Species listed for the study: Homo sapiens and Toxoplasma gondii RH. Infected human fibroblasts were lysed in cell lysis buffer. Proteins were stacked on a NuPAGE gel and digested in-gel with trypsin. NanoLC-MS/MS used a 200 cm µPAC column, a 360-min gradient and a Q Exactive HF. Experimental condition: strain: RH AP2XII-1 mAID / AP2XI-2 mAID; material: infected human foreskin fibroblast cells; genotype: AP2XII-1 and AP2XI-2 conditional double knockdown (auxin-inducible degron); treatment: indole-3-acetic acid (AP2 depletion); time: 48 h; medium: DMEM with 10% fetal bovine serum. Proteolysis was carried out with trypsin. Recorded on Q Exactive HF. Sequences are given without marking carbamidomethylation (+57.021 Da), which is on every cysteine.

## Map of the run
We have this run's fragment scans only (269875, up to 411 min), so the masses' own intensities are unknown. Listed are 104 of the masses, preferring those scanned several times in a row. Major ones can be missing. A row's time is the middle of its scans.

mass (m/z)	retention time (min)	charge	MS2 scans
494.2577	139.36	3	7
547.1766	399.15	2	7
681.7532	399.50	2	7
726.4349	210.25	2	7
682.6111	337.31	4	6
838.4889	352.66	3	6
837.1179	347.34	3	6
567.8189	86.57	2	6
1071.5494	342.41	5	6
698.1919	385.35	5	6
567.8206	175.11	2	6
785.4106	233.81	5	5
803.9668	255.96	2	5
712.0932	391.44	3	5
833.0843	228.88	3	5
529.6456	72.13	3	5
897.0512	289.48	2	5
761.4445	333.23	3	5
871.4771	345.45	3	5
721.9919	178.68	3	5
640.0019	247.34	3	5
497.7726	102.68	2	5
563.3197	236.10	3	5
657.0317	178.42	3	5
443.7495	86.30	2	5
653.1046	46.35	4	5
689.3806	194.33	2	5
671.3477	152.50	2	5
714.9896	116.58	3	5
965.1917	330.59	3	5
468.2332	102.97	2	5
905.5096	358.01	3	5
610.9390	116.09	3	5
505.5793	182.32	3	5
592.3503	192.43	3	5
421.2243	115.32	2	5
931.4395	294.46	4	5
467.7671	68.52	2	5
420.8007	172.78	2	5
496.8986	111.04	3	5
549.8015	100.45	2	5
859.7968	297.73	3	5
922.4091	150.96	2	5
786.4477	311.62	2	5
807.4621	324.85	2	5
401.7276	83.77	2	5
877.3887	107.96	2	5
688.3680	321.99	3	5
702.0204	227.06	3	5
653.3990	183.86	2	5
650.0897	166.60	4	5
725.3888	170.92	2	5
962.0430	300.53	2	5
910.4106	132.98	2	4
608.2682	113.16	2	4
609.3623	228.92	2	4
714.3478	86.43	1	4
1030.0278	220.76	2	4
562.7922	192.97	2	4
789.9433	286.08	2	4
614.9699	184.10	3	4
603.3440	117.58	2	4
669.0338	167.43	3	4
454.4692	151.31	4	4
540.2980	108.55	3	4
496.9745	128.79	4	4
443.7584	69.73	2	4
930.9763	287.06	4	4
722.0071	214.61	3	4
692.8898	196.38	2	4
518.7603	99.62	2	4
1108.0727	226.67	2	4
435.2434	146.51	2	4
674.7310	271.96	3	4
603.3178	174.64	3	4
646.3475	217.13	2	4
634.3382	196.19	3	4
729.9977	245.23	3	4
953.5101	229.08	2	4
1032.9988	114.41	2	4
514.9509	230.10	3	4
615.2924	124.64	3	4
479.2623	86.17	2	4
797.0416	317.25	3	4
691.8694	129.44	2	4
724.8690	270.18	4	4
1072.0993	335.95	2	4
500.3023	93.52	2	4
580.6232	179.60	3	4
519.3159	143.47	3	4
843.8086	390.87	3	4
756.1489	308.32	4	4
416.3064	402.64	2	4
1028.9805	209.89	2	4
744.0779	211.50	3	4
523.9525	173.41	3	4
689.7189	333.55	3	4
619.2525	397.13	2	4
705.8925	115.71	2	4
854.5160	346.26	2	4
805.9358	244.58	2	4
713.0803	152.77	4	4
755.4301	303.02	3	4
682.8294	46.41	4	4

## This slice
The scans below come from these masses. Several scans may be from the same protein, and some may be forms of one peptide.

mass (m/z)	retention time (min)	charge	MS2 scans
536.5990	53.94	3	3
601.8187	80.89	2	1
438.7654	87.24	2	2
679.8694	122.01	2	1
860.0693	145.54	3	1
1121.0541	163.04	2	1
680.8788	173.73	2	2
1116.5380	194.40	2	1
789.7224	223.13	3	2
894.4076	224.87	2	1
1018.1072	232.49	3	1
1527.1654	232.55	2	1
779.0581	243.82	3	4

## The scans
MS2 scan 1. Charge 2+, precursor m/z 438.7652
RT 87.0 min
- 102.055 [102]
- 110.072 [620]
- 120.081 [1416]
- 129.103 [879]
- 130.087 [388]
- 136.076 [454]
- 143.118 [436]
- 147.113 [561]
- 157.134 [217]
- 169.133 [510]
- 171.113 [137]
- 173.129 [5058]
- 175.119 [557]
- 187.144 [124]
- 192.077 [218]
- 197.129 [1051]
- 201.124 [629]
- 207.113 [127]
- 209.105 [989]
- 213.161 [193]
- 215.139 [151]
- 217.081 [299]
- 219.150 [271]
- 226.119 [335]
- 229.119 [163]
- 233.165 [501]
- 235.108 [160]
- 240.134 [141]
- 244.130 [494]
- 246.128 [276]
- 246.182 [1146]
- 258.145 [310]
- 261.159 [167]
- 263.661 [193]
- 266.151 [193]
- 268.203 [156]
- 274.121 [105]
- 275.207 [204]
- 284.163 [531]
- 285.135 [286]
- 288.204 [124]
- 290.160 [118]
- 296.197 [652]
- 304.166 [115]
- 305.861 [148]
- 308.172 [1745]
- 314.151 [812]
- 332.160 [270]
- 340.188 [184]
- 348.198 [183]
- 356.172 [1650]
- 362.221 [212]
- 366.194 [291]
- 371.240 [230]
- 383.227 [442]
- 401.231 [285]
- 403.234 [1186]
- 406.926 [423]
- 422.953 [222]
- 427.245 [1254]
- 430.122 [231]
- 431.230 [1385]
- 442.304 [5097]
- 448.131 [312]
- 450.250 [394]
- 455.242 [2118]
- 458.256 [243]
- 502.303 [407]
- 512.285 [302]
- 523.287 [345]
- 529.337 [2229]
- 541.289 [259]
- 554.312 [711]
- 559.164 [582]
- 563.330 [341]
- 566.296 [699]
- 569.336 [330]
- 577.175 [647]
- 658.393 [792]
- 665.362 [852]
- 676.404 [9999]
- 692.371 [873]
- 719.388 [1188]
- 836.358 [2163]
Candidates:
- SIFSPVVK	secure
Matched peaks: 120.08 (Imm-F), 129.10 (y1-H2O+), 130.09 (y1-NH3+), 147.11 (y1+), 169.13 (PV-CO internal), 173.13 (a2+), 197.13 (PV internal), 201.12 (b2+), 207.11 (FS-CO internal), 233.17 (IF-CO internal), 235.11 (FS internal), 246.18 (y2+), 261.16 (IF internal), 266.15 (SPV-H2O internal), 284.16 (SPV internal), 296.20 (PVV internal), 314.15 (FSP-H2O internal), 332.16 (FSP internal), 383.23 (SPVV internal), 431.23 (FSPV internal), 442.30 (y4+), 529.34 (y5+), 658.39 (y6-H2O+), 676.40 (y6+)

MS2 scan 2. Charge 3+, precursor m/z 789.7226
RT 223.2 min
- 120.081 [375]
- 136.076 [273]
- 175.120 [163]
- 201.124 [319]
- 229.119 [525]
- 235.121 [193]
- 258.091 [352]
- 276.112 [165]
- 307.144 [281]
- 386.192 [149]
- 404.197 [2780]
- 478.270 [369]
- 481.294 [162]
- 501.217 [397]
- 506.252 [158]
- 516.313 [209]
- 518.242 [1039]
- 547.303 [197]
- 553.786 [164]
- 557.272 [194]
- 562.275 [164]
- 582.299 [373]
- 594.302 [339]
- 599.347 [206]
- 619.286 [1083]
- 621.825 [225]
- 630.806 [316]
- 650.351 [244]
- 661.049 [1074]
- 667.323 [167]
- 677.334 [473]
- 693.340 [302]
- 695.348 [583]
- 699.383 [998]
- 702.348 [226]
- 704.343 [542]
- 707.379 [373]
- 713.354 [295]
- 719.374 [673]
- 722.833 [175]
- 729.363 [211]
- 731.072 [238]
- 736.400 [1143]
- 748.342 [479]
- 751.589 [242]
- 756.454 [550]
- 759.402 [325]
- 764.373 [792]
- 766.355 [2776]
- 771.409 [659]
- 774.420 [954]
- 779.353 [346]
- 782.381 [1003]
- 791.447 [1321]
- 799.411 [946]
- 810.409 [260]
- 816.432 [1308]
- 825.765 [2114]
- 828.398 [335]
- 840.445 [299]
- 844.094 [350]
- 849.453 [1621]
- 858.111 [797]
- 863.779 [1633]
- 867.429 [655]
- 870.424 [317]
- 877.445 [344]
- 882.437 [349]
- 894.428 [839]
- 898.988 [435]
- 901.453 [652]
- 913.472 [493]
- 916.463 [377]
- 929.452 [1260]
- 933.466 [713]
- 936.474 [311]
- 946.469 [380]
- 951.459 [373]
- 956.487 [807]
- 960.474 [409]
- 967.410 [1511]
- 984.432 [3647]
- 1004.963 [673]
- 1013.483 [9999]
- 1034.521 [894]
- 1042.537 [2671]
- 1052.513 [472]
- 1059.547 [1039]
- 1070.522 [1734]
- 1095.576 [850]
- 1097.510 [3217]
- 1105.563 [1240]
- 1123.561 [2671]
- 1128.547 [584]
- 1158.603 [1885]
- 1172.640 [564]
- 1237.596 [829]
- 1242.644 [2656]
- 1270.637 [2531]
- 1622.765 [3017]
Candidates:
- LDLPNRPETSFLW(diox)FTNPCK	probable
Matched peaks: 120.08 (Imm-F), 201.12 (a2+), 229.12 (b2+), 258.09 (PC internal), 307.14 (y2+), 404.20 (y3+), 501.22 (y4-NH3+), 518.24 (y4+), 553.79 (b10-NH3++), 594.30 (PNRPE internal), 619.29 (y5+), 695.35 (PNRPET internal), 748.34 (y6-H2O+), 766.36 (y6+), 916.46 (b15-H2O++), 967.41 (y7-NH3+), 984.43 (y7+), 1004.96 (y16-NH3++), 1013.48 (y16++), 1095.58 (a10+), 1097.51 (y8+), 1105.56 (b10-H2O+), 1123.56 (b10+), 1242.64 (a11+), 1270.64 (b11+)

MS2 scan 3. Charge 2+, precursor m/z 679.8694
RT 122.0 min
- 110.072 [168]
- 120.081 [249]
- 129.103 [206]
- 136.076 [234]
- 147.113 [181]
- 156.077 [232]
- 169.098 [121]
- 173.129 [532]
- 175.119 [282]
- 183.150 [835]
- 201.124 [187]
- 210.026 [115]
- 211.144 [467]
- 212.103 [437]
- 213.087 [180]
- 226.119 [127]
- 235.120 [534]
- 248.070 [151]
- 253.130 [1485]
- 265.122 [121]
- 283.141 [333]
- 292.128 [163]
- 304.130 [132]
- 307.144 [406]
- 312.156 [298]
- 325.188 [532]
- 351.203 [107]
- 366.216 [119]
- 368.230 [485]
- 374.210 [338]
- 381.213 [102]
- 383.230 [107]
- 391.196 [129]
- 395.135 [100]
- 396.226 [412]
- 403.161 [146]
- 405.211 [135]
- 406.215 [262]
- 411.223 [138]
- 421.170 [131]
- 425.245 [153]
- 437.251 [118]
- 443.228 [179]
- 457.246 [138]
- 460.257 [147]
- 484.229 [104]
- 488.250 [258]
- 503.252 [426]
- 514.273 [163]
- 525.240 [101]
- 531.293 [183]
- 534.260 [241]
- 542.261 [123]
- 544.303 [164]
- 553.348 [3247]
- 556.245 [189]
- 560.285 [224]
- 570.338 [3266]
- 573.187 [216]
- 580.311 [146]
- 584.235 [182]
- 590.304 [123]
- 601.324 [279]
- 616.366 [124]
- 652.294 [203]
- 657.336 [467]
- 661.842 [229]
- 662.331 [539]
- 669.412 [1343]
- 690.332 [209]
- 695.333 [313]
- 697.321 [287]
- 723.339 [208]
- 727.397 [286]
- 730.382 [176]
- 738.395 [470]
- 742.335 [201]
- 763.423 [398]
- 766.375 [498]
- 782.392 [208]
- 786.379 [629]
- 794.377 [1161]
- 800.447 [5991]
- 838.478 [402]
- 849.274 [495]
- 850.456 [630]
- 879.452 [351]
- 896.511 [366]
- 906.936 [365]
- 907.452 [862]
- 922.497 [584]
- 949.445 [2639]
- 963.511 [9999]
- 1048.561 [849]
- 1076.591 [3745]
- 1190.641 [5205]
Candidates:
- APNLYMVPQGIR	secure
Matched peaks: 136.08 (Imm-Y), 169.10 (b2+), 175.12 (y1+), 212.10 (PN internal), 226.12 (PQ internal), 283.14 (b3+), 325.19 (PNL internal), 368.23 (a4+), 391.20 (NLY internal), 396.23 (b4+), 488.25 (PNLY internal), 542.26 (b5-NH3+), 570.34 (y5+), 662.33 (a6+), 669.41 (y6+), 690.33 (b6+), 800.45 (y7+), 963.51 (y8+), 1076.59 (y9+), 1190.64 (y10+)

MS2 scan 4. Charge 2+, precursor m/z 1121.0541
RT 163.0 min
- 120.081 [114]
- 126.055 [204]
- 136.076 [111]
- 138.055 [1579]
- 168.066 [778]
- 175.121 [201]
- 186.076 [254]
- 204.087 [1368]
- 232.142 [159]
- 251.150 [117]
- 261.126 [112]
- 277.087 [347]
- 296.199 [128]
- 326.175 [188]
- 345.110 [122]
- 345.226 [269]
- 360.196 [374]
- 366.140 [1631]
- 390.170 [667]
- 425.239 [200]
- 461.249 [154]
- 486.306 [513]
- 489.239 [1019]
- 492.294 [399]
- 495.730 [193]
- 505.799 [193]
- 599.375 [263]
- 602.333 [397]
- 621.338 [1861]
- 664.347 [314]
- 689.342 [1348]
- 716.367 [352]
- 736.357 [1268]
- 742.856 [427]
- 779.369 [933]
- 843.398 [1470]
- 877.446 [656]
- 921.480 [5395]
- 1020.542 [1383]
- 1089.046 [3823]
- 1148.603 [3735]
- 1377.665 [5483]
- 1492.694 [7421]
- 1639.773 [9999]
Candidates:
- VIM(ox)ELFDNDQVGKDEFLGR	secure
Matched peaks: 120.08 (Imm-F), 175.12 (y1+), 232.14 (y2+), 261.13 (IM(ox) internal), 277.09 (M(ox)E internal), 296.20 (b3-CH4SO+), 345.23 (y3+), 360.20 (b3+), 390.17 (IM(ox)E internal), 425.24 (b4-CH4SO+), 489.24 (b4+), 492.29 (y4+), 602.33 (b5+), 621.34 (y5+), 689.34 (y12++), 736.36 (y6+), 921.48 (y8+), 1020.54 (y9+), 1089.05 (precursor-CH4SO++), 1148.60 (y10+), 1377.67 (y12+), 1492.69 (y13+), 1639.77 (y14+)

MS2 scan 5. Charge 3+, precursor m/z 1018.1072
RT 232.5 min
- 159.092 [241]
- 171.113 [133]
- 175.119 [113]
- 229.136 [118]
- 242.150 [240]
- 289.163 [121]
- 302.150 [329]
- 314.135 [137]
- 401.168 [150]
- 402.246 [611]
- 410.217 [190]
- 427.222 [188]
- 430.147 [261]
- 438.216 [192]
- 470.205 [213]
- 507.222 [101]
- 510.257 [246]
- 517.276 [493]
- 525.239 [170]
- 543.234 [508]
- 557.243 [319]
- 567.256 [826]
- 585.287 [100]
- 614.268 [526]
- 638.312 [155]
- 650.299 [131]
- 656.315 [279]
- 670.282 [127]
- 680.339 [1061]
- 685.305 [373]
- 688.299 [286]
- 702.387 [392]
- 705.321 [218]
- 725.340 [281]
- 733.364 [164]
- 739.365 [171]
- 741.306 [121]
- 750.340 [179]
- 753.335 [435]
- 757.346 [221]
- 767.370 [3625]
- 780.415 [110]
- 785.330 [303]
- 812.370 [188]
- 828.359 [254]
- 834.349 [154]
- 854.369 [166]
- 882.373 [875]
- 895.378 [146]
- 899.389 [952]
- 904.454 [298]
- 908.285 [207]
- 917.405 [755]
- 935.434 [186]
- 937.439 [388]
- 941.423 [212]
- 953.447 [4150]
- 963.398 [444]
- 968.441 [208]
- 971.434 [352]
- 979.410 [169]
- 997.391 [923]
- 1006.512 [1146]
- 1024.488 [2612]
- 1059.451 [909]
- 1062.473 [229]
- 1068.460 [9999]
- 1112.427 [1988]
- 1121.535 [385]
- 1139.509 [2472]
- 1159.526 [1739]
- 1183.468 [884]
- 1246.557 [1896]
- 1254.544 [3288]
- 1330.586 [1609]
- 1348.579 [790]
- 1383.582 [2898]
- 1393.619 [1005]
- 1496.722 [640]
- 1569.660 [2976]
Candidates:
- AASPSELTCPPGWEWEDDAWSYDINR	secure
Matched peaks: 159.09 (Imm-W), 175.12 (y1+), 289.16 (y2+), 314.14 (PSE internal), 401.17 (SPSE internal), 402.25 (y3+), 427.22 (PSEL internal), 438.22 (PPGW internal), 470.21 (PGWE internal), 517.28 (y4+), 525.24 (b6-H2O+), 543.23 (b6+), 567.26 (PPGWE internal), 638.31 (b7-H2O+), 680.34 (y5+), 688.30 (PSELTC internal), 739.37 (b8-H2O+), 750.34 (y6-NH3+), 753.34 (PPGWEW internal), 767.37 (y6+), 785.33 (y12++), 899.39 (b9-H2O+), 917.41 (b9+), 935.43 (y7-H2O+), 953.45 (y7+), 1024.49 (y8+), 1059.45 (y17-H2O++), 1068.46 (y17++), 1139.51 (y9+), 1254.54 (y10+), 1383.58 (y11+), 1569.66 (y12+)

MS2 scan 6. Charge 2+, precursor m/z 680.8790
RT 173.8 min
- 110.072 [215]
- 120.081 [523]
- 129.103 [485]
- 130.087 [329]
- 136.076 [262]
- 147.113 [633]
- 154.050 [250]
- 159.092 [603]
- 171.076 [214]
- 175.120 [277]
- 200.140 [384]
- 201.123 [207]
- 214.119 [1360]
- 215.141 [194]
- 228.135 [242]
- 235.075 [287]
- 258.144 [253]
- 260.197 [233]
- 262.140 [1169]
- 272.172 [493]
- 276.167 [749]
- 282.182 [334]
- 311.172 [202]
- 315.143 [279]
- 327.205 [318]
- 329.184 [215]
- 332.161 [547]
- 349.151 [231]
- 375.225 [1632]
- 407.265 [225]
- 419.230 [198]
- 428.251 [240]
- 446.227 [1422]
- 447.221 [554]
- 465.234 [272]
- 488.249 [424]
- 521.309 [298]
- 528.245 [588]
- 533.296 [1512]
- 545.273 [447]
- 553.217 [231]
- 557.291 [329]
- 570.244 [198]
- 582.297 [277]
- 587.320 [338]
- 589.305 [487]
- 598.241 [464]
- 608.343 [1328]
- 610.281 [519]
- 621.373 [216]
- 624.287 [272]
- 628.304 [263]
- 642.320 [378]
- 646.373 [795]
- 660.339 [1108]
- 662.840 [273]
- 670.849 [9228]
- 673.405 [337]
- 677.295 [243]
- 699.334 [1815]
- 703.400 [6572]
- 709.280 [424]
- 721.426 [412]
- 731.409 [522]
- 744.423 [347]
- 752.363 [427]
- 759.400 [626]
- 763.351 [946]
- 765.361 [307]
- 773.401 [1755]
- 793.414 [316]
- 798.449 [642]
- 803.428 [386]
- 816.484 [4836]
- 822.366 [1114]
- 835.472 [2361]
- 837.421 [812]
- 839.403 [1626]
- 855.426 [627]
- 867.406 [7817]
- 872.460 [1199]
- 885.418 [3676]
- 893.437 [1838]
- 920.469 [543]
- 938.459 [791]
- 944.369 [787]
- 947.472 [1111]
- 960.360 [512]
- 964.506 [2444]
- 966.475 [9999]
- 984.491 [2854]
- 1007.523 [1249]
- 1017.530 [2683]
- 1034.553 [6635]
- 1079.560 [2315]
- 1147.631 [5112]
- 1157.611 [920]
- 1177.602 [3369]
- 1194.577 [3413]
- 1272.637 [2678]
Candidates:
- VNIW(diox)LGLSAVEK	probable
Matched peaks: 129.10 (y1-H2O+), 130.09 (y1-NH3+), 147.11 (y1+), 159.09 (Imm-W), 214.12 (b2+), 258.14 (y2-H2O+), 327.21 (b3+), 329.18 (GLSA internal), 375.23 (y3+), 428.25 (y4-H2O+), 528.25 (b4-NH3+), 533.30 (y5+), 545.27 (b4+), 646.37 (y6+), 703.40 (y7+), 816.48 (y8+), 1017.53 (y9-NH3+), 1034.55 (y9+), 1147.63 (y10+)

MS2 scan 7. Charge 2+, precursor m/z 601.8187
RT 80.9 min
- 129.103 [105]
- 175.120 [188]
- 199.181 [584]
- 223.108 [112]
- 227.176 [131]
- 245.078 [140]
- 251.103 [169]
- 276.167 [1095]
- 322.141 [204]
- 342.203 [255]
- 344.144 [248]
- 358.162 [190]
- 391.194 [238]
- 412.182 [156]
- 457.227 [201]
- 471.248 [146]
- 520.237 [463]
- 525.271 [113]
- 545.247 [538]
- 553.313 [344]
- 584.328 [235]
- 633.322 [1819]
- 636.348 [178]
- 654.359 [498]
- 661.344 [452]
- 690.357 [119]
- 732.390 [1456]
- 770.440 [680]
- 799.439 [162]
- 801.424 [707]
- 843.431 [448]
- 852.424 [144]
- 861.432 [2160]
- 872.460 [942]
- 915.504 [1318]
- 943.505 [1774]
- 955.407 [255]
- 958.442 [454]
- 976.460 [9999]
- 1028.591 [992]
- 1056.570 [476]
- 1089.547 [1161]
Candidates:
- LIDEVIEDTR	secure
Matched peaks: 175.12 (y1+), 199.18 (a2+), 227.18 (b2+), 245.08 (DE internal), 276.17 (y2+), 342.20 (b3+), 344.14 (DEV internal), 358.16 (IDE internal), 391.19 (y3+), 457.23 (IDEV internal), 471.25 (b4+), 520.24 (y4+), 633.32 (y5+), 732.39 (y6+), 861.43 (y7+), 958.44 (y8-H2O+), 976.46 (y8+), 1089.55 (y9+)

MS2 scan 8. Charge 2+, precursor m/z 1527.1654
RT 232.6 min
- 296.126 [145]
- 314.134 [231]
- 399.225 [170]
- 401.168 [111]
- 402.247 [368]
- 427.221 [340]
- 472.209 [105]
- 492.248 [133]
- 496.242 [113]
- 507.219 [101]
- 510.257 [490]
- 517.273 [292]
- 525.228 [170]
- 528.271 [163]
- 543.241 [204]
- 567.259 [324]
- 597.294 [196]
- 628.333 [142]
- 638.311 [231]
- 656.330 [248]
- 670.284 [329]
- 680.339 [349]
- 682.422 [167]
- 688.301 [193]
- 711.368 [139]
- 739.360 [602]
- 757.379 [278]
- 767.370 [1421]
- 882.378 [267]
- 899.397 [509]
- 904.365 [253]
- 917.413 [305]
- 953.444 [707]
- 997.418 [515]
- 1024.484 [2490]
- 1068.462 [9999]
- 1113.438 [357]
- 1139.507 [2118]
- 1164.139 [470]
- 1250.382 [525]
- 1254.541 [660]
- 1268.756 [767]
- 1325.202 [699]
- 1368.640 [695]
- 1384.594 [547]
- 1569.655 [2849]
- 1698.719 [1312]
Candidates:
- AASPSELTCPPGWEWEDDAWSYDINR selected as M+1	secure
Matched peaks: 296.13 (PSE-H2O internal), 314.13 (PSE internal), 401.17 (SPSE internal), 402.25 (y3+), 427.22 (PSEL internal), 517.27 (y4+), 525.23 (b6-H2O+), 528.27 (PSELT internal), 543.24 (b6+), 567.26 (PPGWE internal), 628.33 (a7+), 638.31 (b7-H2O+), 656.33 (b7+), 680.34 (y5+), 688.30 (PSELTC internal), 739.36 (b8-H2O+), 757.38 (b8+), 767.37 (y6+), 899.40 (b9-H2O+), 917.41 (b9+), 953.44 (y7+), 1024.48 (y8+), 1068.46 (y17++), 1139.51 (y9+), 1254.54 (y10+), 1569.66 (y12+), 1698.72 (y13+)

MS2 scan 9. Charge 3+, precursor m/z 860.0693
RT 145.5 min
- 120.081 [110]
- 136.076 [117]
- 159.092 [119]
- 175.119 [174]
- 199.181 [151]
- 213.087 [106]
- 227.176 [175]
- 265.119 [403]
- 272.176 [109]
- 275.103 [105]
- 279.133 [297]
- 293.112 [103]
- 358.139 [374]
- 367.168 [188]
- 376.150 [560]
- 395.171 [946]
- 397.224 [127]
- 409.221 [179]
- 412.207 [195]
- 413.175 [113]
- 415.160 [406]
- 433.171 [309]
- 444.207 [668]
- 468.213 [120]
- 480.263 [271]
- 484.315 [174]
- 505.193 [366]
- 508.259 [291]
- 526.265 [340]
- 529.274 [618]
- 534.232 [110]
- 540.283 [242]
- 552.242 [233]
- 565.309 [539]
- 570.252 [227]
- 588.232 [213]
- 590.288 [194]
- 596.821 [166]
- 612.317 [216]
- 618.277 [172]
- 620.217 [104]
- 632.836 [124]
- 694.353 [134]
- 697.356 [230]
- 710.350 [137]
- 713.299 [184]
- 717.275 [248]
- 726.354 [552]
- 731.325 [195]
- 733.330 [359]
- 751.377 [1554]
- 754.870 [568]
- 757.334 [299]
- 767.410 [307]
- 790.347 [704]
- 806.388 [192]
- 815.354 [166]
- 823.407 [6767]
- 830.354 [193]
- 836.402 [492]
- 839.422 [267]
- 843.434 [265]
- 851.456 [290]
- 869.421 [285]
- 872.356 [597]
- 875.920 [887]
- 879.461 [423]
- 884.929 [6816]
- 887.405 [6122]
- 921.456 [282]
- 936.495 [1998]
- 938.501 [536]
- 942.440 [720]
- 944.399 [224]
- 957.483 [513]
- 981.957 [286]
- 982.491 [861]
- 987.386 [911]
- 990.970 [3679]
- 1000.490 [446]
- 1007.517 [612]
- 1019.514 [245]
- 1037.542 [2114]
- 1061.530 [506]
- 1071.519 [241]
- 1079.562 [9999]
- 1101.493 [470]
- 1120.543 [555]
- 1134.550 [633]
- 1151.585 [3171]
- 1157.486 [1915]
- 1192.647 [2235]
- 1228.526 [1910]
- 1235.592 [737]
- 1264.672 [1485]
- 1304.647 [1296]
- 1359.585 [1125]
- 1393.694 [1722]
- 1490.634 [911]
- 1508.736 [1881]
Candidates:
- EYTGFPDPYDELNTGKGEGVAYR	secure
Matched peaks: 120.08 (Imm-F), 136.08 (Imm-Y), 175.12 (y1+), 265.12 (a2+), 275.10 (b2-H2O+), 293.11 (b2+), 376.15 (b3-H2O+), 409.22 (y3+), 433.17 (b4-H2O+), 505.19 (PYDE internal), 565.31 (y5+), 588.23 (PDPYD internal), 618.28 (PYDEL internal), 632.84 (y12++), 694.35 (y6+), 697.36 (y13++), 717.28 (PDPYDE internal), 751.38 (y7+), 754.87 (y14++), 836.40 (y15++), 875.92 (y16-H2O++), 879.46 (y8+), 884.93 (y16++), 936.50 (y9+), 942.44 (y17++), 981.96 (y18-H2O++), 990.97 (y18++), 1019.51 (y10-H2O+), 1037.54 (y10+), 1134.55 (y11-NH3+), 1151.59 (y11+), 1264.67 (y12+), 1393.69 (y13+), 1508.74 (y14+)
Probably co-isolated: LISAVENETYDCIAIPGGM(ox)PGAER/3 at m/z 860.41, with 227.18 (b2+), 484.32 (b5+), 529.27 (y5+), 733.33 (y7+), 790.35 (y8+), 887.41 (y9+), 957.48 (b9+), 1000.49 (y10+)

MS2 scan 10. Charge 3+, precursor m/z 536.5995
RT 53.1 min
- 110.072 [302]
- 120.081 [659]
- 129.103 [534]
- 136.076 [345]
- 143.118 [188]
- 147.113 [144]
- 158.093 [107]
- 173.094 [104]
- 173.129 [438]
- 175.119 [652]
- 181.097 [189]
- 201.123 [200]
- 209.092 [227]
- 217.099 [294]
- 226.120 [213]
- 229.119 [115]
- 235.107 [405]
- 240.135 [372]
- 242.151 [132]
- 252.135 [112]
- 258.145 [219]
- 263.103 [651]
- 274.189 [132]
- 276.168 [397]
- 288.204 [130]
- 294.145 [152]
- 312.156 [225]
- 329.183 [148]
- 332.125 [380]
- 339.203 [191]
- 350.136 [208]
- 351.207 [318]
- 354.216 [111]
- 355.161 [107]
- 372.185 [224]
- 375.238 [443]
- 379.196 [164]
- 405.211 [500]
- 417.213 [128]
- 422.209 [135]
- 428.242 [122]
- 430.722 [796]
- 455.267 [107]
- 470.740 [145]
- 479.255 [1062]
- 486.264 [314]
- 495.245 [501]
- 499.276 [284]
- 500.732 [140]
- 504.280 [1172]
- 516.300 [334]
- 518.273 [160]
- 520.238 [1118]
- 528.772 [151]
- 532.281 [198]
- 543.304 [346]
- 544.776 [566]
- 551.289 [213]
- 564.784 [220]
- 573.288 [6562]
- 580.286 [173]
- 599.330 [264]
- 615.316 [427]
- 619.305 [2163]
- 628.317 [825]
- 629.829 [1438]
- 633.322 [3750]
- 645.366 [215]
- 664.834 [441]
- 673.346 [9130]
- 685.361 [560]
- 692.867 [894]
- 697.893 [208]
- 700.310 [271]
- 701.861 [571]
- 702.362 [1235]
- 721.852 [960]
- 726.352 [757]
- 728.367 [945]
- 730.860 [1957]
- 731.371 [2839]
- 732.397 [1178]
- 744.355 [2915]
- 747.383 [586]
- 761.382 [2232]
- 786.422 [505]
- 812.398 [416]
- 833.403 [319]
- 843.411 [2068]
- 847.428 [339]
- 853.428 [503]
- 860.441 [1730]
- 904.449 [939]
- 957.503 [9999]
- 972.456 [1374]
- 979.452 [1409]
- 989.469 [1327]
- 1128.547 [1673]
Candidates: no reliable match

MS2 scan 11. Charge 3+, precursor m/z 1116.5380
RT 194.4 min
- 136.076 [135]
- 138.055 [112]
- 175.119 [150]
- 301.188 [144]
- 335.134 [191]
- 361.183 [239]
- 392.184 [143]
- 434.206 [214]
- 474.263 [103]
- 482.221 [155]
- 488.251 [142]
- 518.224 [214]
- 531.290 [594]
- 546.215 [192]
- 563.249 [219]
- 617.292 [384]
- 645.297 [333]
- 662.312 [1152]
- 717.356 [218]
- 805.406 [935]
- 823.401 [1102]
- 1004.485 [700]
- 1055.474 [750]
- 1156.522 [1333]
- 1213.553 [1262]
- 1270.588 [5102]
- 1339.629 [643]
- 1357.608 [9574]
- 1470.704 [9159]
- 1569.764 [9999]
Candidates: unassigned

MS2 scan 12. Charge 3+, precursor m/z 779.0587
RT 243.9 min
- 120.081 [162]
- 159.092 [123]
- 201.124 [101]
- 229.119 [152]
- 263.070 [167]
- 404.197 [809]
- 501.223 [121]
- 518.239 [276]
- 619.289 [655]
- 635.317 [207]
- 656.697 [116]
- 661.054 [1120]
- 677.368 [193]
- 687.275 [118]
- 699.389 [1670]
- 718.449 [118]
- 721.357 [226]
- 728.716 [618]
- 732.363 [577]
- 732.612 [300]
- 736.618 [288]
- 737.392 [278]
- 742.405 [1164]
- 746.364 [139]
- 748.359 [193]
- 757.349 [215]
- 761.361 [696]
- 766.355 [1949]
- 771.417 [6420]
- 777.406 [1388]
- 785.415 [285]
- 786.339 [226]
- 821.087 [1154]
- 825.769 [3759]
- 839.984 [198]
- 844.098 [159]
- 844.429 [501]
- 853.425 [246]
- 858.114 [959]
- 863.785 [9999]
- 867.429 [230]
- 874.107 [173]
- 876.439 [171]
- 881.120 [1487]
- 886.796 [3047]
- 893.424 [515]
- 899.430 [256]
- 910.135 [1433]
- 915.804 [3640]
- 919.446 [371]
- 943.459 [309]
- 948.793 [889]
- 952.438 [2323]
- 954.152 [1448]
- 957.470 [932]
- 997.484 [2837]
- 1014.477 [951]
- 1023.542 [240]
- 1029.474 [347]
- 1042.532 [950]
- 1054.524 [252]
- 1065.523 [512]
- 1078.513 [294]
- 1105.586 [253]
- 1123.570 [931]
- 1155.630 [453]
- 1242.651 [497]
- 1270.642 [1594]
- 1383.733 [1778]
Against scan 2, this peptide measures about 31.99 Da lighter. The peaks in common include that scan's b2+, b10+, b11+, y3+, y4+, y5+ and y6+. Shifted by that mass, divided by the ion's charge: that scan's y7+ to 952.44, y8+ to 1065.52, y16++ to 997.48.
Candidates:
- LDLPNRPETSFLWFTNPCK	secure
Matched peaks: 120.08 (Imm-F), 159.09 (Imm-W), 201.12 (a2+), 229.12 (b2+), 404.20 (y3+), 518.24 (y4+), 619.29 (y5+), 766.36 (y6+), 785.42 (b13++), 952.44 (y7+), 957.47 (b16-H2O++), 997.48 (y16++), 1065.52 (y8+), 1123.57 (b10+), 1242.65 (a11+), 1270.64 (b11+), 1383.73 (b12+)

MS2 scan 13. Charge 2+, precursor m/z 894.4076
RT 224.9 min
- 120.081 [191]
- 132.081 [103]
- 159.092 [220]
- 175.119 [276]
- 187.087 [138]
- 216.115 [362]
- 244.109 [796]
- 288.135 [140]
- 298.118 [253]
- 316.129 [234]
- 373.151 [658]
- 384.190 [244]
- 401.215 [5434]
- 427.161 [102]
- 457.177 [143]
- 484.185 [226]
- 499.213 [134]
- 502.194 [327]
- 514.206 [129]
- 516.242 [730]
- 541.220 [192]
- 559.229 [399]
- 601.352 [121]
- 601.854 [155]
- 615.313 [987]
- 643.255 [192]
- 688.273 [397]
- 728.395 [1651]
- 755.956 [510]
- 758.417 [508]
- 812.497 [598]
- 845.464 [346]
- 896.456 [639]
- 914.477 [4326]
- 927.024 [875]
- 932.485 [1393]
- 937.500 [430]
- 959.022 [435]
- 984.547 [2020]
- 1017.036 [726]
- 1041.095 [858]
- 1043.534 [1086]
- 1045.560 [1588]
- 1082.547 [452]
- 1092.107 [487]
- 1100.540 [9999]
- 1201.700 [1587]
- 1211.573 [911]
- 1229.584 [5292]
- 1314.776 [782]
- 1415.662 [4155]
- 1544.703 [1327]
Candidates:
- GWEWEGEWIVDPER	secure
Matched peaks: 159.09 (Imm-W), 175.12 (y1+), 216.12 (a2+), 244.11 (b2+), 288.14 (WE-CO internal), 298.12 (WE-H2O internal), 316.13 (WE internal), 373.15 (b3+), 384.19 (y3-NH3+), 401.22 (y3+), 499.21 (y4-NH3+), 502.19 (EWEG internal), 516.24 (y4+), 541.22 (b4-H2O+), 559.23 (b4+), 615.31 (y5+), 688.27 (b5+), 728.40 (y6+), 896.46 (y7-H2O+), 914.48 (y7+), 1100.54 (y9+), 1211.57 (y10-H2O+), 1229.58 (y10+), 1415.66 (y11+), 1544.70 (y12+)

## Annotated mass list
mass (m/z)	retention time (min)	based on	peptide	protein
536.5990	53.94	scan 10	not assigned	-
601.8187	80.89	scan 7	LIDEVIEDTR	MYOF
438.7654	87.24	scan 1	SIFSPVVK	MYOF
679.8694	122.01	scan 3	APNLYMVPQGIR	MYOF
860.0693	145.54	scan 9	EYTGFPDPYDELNTGKGEGVAYR	MYOF
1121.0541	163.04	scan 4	VIM(ox)ELFDNDQVGKDEFLGR	MYOF
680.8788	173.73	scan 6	VNIW(diox)LGLSAVEK	MYOF
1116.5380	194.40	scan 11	not assigned	-
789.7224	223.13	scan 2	LDLPNRPETSFLW(diox)FTNPCK	MYOF
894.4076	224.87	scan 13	GWEWEGEWIVDPER	MYOF
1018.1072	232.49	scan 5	AASPSELTCPPGWEWEDDAWSYDINR	MYOF
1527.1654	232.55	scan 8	AASPSELTCPPGWEWEDDAWSYDINR selected as M+1	MYOF
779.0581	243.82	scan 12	LDLPNRPETSFLWFTNPCK	MYOF

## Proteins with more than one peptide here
- Scans 1, 2, 3, 4, 5, 6, 7, 8, 9, 12 and 13: 9 peptides of Myoferlin (MYOF, Q9NZM1, Homo sapiens). These scans cover residues 512-534, 694-703, 836-847, 904-917, 961-986, 1211-1237, 1287-1298 and 1996-2014 of its 2061 residues.